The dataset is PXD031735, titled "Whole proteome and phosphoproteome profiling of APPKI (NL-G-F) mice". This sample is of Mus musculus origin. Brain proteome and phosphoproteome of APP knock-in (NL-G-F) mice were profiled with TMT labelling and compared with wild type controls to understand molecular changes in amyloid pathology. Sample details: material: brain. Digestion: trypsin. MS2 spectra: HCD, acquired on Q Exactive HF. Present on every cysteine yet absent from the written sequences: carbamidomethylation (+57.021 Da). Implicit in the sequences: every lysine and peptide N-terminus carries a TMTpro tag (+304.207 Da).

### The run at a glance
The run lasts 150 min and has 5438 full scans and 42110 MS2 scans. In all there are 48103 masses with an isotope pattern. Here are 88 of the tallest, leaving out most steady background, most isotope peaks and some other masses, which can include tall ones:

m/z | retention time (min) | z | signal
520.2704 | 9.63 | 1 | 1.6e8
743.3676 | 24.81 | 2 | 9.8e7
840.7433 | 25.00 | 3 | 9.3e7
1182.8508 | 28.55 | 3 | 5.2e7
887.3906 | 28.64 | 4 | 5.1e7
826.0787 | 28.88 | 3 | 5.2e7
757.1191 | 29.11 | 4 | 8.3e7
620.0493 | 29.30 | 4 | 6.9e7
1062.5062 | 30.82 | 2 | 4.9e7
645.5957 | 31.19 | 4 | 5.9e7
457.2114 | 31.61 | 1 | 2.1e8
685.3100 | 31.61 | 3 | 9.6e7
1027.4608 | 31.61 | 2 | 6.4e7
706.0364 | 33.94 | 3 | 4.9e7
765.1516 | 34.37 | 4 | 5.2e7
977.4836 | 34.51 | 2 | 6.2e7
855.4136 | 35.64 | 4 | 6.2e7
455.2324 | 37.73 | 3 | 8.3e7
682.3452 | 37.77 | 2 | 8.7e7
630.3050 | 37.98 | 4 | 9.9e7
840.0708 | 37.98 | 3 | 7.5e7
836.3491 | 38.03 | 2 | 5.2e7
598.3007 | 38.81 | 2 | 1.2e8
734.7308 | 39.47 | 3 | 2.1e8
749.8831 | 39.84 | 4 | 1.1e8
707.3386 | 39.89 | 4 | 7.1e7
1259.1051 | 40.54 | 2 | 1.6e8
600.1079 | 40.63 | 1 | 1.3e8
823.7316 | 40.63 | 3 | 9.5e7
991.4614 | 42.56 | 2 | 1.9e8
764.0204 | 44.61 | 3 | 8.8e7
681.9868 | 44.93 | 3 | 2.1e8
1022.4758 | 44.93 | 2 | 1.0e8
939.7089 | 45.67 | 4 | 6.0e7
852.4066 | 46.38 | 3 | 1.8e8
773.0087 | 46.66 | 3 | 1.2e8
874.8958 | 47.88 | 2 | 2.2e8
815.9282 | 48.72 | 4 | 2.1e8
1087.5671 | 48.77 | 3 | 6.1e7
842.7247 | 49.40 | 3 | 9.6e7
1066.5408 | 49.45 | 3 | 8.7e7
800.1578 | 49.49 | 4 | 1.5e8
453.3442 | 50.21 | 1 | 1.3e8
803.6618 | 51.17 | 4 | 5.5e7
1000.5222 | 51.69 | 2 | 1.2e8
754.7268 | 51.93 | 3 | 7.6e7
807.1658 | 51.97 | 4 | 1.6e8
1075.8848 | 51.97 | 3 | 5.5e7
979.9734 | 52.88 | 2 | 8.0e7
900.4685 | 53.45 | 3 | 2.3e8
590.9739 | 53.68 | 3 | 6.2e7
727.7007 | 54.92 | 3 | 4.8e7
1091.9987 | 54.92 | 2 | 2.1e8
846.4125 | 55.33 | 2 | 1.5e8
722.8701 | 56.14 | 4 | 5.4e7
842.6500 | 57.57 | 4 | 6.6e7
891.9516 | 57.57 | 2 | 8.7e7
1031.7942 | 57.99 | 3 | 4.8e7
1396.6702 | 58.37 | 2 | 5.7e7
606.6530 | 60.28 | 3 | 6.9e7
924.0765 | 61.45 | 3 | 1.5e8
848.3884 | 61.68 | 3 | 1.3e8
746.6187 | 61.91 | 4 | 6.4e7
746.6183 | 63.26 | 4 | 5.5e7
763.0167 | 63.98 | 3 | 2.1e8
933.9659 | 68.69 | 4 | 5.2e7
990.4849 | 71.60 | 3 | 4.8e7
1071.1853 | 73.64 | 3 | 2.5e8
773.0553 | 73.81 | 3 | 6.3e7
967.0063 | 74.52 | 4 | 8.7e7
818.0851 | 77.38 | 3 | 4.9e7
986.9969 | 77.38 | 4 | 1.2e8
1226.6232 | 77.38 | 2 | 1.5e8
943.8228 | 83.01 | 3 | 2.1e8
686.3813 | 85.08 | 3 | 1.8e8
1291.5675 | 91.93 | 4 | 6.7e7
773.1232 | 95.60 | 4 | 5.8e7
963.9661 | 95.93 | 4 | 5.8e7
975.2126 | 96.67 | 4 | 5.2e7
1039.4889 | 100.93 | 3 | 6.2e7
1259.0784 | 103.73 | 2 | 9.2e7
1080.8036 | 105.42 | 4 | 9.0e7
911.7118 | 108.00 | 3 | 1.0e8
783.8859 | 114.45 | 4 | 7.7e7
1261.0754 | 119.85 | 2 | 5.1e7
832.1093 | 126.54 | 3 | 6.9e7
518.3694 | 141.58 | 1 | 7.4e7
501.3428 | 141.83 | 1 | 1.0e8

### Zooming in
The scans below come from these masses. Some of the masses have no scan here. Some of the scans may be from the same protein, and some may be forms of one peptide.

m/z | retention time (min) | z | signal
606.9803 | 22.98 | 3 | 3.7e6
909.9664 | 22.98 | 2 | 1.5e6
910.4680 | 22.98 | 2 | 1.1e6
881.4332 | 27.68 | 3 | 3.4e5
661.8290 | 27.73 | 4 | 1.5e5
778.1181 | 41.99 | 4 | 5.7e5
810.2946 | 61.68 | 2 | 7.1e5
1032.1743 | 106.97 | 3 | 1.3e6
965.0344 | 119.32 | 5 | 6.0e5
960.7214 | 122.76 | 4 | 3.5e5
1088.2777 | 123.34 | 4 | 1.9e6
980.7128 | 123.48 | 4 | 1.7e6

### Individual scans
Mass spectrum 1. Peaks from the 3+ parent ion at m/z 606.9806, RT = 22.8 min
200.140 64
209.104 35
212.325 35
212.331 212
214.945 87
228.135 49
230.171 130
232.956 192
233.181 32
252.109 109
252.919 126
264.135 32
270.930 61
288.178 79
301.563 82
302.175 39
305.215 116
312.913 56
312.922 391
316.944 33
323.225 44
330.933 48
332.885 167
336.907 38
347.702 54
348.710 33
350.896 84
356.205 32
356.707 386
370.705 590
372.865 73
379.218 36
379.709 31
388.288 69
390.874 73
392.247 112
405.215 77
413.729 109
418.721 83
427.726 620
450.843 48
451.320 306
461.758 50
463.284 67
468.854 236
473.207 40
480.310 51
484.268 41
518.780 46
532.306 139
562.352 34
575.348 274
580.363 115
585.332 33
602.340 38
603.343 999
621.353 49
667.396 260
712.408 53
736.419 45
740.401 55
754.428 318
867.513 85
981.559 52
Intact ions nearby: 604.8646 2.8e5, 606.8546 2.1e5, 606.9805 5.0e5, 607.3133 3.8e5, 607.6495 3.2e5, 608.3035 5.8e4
Proposed sequence: SAS(ph)AHNLSSEK
Match confidence: almost certain
Peak assignments: 200.14 (int(NL-CO)), 209.10 (int(AH)), 228.14 (int(NL)), 252.11 (int(HN)), 305.22 (whole tag), 370.71 (b5-H3PO4^2), 392.25 (b1), 427.73 (b6-H3PO4^2), 451.32 (y1), 463.28 (b2), 484.27 (b7-H3PO4^2), 532.31 (b3-H3PO4), 562.35 (y2-H2O), 580.36 (y2), 603.34 (b4-H3PO4), 667.40 (y3), 736.42 (y4-H2O), 740.40 (b5-H3PO4), 754.43 (y4), 867.51 (y5), 981.56 (y6)

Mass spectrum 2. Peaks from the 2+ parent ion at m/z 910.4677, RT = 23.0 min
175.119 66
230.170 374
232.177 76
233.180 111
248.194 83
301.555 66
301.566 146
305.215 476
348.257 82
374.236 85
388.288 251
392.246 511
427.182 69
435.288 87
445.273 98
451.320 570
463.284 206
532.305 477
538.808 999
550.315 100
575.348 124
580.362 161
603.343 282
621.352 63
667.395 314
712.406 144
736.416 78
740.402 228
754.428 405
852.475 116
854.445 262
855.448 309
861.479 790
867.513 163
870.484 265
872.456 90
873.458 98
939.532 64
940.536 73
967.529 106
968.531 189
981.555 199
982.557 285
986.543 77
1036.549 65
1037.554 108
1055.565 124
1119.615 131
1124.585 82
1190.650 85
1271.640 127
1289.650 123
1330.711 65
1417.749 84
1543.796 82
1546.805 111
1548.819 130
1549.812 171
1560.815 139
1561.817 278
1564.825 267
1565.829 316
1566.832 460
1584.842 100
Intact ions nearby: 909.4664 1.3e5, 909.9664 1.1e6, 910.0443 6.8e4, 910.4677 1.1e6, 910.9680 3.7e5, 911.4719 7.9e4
Proposed sequence: SAS(ph)AHNLSSEK selected as M+1
Match confidence: almost certain
Peak assignments: 305.22 (whole tag), 392.25 (b1), 435.29 (a2), 445.27 (b2-H2O), 451.32 (y1), 463.28 (b2), 532.31 (b3-H3PO4), 580.36 (y2), 603.34 (b4-H3PO4), 667.40 (y3), 736.42 (y4-H2O), 740.40 (b5-H3PO4), 754.43 (y4), 854.45 (b6-H3PO4), 855.45 (b6-H3PO4+i), 867.51 (y5), 967.53 (b7-H3PO4), 968.53 (b7-H3PO4+i), 981.56 (y6), 982.56 (y6+i)

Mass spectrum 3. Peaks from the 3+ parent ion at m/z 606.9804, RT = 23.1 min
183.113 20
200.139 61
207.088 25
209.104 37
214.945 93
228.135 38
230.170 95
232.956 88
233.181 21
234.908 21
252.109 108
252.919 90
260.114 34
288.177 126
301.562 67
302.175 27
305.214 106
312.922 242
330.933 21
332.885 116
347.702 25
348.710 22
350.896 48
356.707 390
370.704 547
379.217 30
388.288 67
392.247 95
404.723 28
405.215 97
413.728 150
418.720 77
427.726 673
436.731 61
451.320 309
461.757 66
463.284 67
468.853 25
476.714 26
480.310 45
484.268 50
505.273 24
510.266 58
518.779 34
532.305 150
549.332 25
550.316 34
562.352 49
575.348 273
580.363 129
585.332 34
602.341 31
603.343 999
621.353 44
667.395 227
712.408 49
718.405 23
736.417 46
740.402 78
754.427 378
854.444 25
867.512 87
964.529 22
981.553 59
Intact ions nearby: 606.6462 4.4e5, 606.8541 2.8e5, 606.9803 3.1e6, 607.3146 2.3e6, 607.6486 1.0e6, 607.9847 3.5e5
Same precursor as scan 1 and at about the same time. Recurring here: scan 1's b1, b2, y1, y2, y3, y4, y5 and y6.
Proposed sequence: SAS(ph)AHNLSSEK
Match confidence: almost certain
Peak assignments: 200.14 (int(NL-CO)), 209.10 (int(AH)), 228.14 (int(NL)), 252.11 (int(HN)), 305.21 (whole tag), 370.70 (b5-H3PO4^2), 392.25 (b1), 427.73 (b6-H3PO4^2), 451.32 (y1), 463.28 (b2), 476.71 (b6^2), 484.27 (b7-H3PO4^2), 532.31 (b3-H3PO4), 562.35 (y2-H2O), 580.36 (y2), 603.34 (b4-H3PO4), 667.40 (y3), 736.42 (y4-H2O), 740.40 (b5-H3PO4), 754.43 (y4), 854.44 (b6-H3PO4), 867.51 (y5), 964.53 (y6-NH3), 981.55 (y6)

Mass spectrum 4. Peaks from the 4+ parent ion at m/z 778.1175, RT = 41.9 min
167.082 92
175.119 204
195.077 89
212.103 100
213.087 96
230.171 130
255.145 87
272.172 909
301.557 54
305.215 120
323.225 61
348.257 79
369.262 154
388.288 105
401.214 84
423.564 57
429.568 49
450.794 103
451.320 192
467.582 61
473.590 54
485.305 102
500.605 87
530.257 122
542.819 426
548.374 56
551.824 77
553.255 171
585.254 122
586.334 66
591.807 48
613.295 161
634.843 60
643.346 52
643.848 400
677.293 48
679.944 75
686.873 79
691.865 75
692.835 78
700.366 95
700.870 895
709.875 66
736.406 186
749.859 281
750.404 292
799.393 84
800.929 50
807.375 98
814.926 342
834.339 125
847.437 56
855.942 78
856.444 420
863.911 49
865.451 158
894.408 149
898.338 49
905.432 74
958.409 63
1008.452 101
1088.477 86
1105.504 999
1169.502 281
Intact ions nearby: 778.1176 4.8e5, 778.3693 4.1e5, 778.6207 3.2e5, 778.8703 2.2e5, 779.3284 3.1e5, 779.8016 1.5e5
Proposed sequence: KYSN(deam)SDNVET(ph)IPNSGHM(ox)EEPR
Match confidence: more likely than not
Next best: KYSNSDN(deam)VET(ph)IPNSGHM(ox)EEPR (less likely)
Peak assignments, taking the likeliest candidate: 175.12 (y1), 212.10 (int(PN)), 255.15 (y2-NH3), 272.17 (y2), 305.22 (whole tag), 369.26 (b1^2), 401.21 (y3), 450.79 (b2^2), 485.31 (b3-H2O^2), 530.26 (y4), 542.82 (b4-H2O^2), 551.82 (b4^2), 553.26 (y10-CH4SO^2), 585.25 (y10^2), 586.33 (b5-H2O^2), 613.30 (y5-CH4SO), 643.85 (b6-H2O^2), 677.29 (y5), 700.87 (b7-H2O^2), 709.88 (b7^2), 750.40 (b8-H2O^2), 807.38 (y7-CH4SO), 814.93 (b9-H2O^2), 865.45 (b10-H3PO4^2), 894.41 (y8-CH4SO), 905.43 (b10-H2O^2), 958.41 (y8), 1008.45 (y9-CH4SO), 1105.50 (y10-CH4SO), 1169.50 (y10)

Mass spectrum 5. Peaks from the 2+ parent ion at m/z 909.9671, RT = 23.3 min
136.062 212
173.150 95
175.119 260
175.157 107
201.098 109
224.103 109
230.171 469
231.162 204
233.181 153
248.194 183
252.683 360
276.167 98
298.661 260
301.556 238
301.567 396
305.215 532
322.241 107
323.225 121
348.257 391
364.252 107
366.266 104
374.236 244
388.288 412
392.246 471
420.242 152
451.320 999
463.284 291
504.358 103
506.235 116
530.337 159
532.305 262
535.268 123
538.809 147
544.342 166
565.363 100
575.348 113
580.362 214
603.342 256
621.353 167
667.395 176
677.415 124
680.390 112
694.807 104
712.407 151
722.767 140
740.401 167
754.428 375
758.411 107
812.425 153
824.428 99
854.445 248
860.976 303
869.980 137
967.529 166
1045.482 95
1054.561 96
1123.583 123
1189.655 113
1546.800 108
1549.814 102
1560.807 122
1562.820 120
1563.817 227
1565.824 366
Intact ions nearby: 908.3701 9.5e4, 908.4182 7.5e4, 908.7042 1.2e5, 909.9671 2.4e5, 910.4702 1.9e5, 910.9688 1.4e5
Same neutral mass as scan 3, in a different charge state and at about the same time. Shared peaks include scan 3's b1, b2, y1, y2, y3 and y4.
Proposed sequence: SAS(ph)AHNLSSEK
Match confidence: almost certain
Peak assignments: 305.22 (whole tag), 364.25 (a1), 392.25 (b1), 451.32 (y1), 463.28 (b2), 532.31 (b3-H3PO4), 580.36 (y2), 603.34 (b4-H3PO4), 667.40 (y3), 740.40 (b5-H3PO4), 754.43 (y4), 854.45 (b6-H3PO4), 860.98 (parent-H3PO4^2), 967.53 (b7-H3PO4), 1054.56 (b8-H3PO4), 1189.66 (y8)

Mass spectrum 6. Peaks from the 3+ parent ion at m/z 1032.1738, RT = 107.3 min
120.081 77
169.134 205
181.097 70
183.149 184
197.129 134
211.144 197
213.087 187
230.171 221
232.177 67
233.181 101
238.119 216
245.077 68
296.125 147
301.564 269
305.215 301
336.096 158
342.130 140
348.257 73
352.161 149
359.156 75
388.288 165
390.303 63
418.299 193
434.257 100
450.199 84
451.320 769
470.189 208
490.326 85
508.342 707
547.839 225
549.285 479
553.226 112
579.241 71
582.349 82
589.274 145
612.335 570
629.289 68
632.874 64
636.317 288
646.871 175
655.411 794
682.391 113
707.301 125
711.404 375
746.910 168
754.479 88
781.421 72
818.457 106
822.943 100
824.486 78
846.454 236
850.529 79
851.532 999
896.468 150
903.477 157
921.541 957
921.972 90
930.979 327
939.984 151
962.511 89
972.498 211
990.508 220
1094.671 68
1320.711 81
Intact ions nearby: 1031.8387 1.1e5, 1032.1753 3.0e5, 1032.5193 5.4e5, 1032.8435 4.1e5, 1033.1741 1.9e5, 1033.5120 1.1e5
Proposed sequence: LKEDS(ph)EAES(ph)TESVPLVCK selected as M+1
Match confidence: less likely
Next best: LKEDS(ph)EAEST(ph)ESVPLVCK selected as M+1 (less likely); LKEDS(ph)EAESTES(ph)VPLVCK selected as M+1 (less likely)
The doubt is over which residue is modified.
Peak assignments, taking the likeliest candidate: 305.22 (whole tag), 390.30 (a1), 418.30 (b1), 451.32 (y1), 490.33 (b3^2), 547.84 (b4^2), 582.35 (b5-H3PO4^2), 646.87 (b6-H3PO4^2), 682.39 (b7-H3PO4^2), 746.91 (b8-H3PO4^2), 1094.67 (b4)

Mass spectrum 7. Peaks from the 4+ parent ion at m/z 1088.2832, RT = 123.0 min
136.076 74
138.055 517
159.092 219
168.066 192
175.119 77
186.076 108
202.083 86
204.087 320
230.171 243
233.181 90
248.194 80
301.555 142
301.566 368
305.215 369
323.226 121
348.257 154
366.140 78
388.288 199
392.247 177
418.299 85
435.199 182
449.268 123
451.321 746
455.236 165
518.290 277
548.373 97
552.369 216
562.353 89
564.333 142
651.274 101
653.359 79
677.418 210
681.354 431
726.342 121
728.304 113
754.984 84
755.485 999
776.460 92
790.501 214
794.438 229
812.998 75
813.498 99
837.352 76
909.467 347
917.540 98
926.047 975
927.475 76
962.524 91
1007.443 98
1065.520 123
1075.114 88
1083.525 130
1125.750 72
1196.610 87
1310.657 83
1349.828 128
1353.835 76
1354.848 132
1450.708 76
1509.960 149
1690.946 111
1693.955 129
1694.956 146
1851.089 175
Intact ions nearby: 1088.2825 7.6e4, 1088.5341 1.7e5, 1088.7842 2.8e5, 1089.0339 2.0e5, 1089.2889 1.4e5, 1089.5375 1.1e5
Proposed sequence: SGS(ph)YLNS(ph)SINSAWSEHSLDPEDIRDELKK
Match confidence: less likely
Next best: SGS(ph)YLNSS(ph)INSAWSEHSLDPEDIRDELKK (less likely); SGS(ph)YLNSSINS(ph)AWSEHSLDPEDIRDELKK (less likely); SGS(ph)YLNSSINSAWS(ph)EHSLDPEDIRDELKK (less likely)
The doubt is over which residue is modified.
Peak assignments, taking the likeliest candidate: 136.08 (imm. Y), 159.09 (imm. W), 202.08 (int(NS)), 305.22 (whole tag), 392.25 (b1), 449.27 (b2), 451.32 (y1), 518.29 (b3-H3PO4), 681.35 (b4-H3PO4), 726.34 (int(PEDIRD)), 755.49 (y7^2), 794.44 (b5-H3PO4), 813.00 (y8^2), 813.50 (y8^2+i), 917.54 (y10-NH3^2), 926.05 (y10^2), 1075.11 (y13-NH3^2), 1125.75 (y4), 1450.71 (parent^3), 1509.96 (y7), 1851.09 (y10)

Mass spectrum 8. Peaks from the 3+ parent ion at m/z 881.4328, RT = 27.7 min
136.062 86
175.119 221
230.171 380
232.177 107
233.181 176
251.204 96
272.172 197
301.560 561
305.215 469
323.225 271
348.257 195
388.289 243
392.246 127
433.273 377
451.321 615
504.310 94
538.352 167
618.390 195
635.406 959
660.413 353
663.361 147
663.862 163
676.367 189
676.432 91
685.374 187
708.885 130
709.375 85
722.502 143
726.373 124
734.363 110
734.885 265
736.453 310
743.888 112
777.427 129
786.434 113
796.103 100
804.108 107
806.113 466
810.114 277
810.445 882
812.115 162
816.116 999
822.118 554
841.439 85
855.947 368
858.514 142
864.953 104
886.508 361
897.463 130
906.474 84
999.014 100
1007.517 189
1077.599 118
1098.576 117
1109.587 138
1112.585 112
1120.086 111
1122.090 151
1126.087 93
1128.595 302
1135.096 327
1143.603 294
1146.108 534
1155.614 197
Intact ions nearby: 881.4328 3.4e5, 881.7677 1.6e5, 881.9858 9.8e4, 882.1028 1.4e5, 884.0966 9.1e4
Proposed sequence: QARPESSSRGGS(ph)LET(ph)PSK
Match confidence: about even
Next best: QARPESS(ph)SRGGSLET(ph)PSK (less likely); QARPESSS(ph)RGGSLET(ph)PSK (less likely); QARPES(ph)SSRGGSLET(ph)PSK (less likely)
The doubt is over which residue is modified.
Peak assignments, taking the likeliest candidate: 305.22 (whole tag), 433.27 (b1), 451.32 (y1), 504.31 (b2), 538.35 (y2), 635.41 (y3), 660.41 (b3), 709.38 (b11^2), 743.89 (b12-H3PO4^2), 858.51 (a5), 864.95 (b14-H3PO4^2), 886.51 (b5)

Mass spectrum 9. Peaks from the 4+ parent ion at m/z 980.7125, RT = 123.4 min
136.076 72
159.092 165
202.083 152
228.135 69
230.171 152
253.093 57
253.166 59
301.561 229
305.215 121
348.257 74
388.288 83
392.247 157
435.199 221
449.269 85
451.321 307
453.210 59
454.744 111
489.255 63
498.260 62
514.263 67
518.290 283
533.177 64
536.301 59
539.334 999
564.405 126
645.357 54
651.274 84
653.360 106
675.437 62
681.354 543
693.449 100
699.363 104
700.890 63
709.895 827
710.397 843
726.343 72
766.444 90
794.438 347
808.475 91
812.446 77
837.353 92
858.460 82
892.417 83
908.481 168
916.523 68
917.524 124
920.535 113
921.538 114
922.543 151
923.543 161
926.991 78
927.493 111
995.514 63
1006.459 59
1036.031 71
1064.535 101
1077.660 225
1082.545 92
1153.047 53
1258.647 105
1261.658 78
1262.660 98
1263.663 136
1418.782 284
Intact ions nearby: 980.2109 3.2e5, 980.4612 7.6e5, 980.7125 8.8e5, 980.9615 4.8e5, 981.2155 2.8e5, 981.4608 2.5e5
Proposed sequence: SGS(ph)YLNSSINSAWSEHS(ph)LDPEDIRDELK selected as M+2
Match confidence: highly likely
Peak assignments: 136.08 (imm. Y), 159.09 (imm. W), 202.08 (int(NS)), 228.14 (int(LN)), 305.22 (whole tag), 392.25 (b1), 449.27 (b2), 451.32 (y1), 514.26 (int(EDIR)), 518.29 (b3-H3PO4), 533.18 (int(HS(ph)LD)), 539.33 (y6^2), 564.41 (y2), 675.44 (y3-H2O), 681.35 (b4-H3PO4), 693.45 (y3), 700.89 (y9-H2O^2), 709.90 (y9^2), 710.40 (y9^2+i), 726.34 (int(PEDIRD)), 794.44 (b5-H3PO4), 808.48 (y4), 858.46 (y12-H3PO4^2), 892.42 (b5), 908.48 (b6-H3PO4), 926.99 (y13-H3PO4^2), 927.49 (y13-H3PO4^2+i), 995.51 (b7-H3PO4), 1006.46 (b6), 1077.66 (y6), 1082.55 (b8-H3PO4), 1418.78 (y9)

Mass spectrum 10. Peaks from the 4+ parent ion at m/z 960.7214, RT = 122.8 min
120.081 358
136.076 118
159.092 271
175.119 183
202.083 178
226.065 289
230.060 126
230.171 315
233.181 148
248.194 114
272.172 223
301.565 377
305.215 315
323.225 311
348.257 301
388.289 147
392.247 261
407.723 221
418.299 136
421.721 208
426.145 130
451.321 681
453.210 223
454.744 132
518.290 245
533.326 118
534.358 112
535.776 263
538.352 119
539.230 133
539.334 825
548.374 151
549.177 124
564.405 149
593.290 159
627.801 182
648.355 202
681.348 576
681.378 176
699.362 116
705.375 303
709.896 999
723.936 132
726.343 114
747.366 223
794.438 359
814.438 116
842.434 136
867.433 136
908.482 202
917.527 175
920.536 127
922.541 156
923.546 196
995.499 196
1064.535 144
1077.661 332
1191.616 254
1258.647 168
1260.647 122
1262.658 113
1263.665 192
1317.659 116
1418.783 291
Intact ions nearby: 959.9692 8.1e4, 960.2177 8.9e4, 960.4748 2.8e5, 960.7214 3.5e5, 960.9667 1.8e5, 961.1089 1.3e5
Proposed sequence: SGS(ph)YLNSSINSAWSEHSLDPEDIRDELK selected as M+2
Match confidence: highly likely
Peak assignments: 136.08 (imm. Y), 159.09 (imm. W), 305.22 (whole tag), 392.25 (b1), 451.32 (y1), 453.21 (int(HSLD)), 518.29 (b3-H3PO4), 539.33 (y6^2), 564.41 (y2), 681.35 (b4-H3PO4), 709.90 (y9^2), 726.34 (int(PEDIRD)), 794.44 (b5-H3PO4), 908.48 (b6-H3PO4), 1077.66 (y6), 1418.78 (y9)

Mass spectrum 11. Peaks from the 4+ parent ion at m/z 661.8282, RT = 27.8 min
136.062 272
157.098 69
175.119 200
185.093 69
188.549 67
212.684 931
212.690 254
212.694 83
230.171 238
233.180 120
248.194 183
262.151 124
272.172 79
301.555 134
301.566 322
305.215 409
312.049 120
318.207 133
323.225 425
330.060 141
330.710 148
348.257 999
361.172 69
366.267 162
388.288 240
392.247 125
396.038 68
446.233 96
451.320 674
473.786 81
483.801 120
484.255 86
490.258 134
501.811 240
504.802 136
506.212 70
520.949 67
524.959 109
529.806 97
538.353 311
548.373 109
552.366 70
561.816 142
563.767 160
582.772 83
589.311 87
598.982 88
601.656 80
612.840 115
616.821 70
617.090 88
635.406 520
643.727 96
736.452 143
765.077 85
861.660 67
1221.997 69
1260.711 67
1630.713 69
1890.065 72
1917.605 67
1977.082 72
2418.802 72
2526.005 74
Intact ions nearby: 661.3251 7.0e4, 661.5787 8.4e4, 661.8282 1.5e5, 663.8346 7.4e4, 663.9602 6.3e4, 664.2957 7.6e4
Proposed sequence: QARPES(ph)S(ph)SRGGSLETPSK selected as M+2
Match confidence: less likely
Next best: QARPESSS(ph)RGGS(ph)LETPSK selected as M+2 (less likely); QARPES(ph)SS(ph)RGGSLETPSK selected as M+2 (less likely); QARPES(ph)SSRGGS(ph)LETPSK selected as M+2 (less likely)
The doubt is over which residue is modified.
Peak assignments, taking the likeliest candidate: 305.22 (whole tag), 318.21 (y3^2), 330.71 (b3^2), 451.32 (y1), 538.35 (y2), 561.82 (y8^2), 635.41 (y3), 736.45 (y4)

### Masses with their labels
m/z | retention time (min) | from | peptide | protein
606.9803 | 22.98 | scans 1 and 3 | SAS(ph)AHNLSSEK | Gpr158
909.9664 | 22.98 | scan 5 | SAS(ph)AHNLSSEK | Gpr158
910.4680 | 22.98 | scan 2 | SAS(ph)AHNLSSEK selected as M+1 | Gpr158
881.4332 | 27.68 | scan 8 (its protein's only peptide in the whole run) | QARPESSSRGGS(ph)LET(ph)PSK (site uncertain) | Ildr2 (rests on one peptide)
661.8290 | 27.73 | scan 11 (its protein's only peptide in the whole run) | QARPES(ph)S(ph)SRGGSLETPSK selected as M+2 (only a guess) | Ildr2, if the peptide is right (rests on one peptide)
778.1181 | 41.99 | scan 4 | KYSN(deam)SDNVET(ph)IPNSGHM(ox)EEPR (uncertain) | Gpr158
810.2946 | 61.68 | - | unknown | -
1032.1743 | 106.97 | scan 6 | LKEDS(ph)EAES(ph)TESVPLVCK selected as M+1 (site uncertain) | Gpr158
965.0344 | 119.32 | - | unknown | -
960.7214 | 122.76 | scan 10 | SGS(ph)YLNSSINSAWSEHSLDPEDIRDELK selected as M+2 | Gpr158
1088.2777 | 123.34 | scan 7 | SGS(ph)YLNS(ph)SINSAWSEHSLDPEDIRDELKK (only a guess) | Gpr158, if the peptide is right
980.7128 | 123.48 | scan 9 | SGS(ph)YLNSSINSAWSEHS(ph)LDPEDIRDELK selected as M+2 | Gpr158

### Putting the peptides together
- Scans 1, 2, 3, 4, 5, 6, 9 and 10: 4 peptides of Metabotropic glycine receptor (Gpr158, Q8C419). These scans cover residues 692-719, 861-889 and 942-962 of its 1200 residues. Scan 7 may belong here too.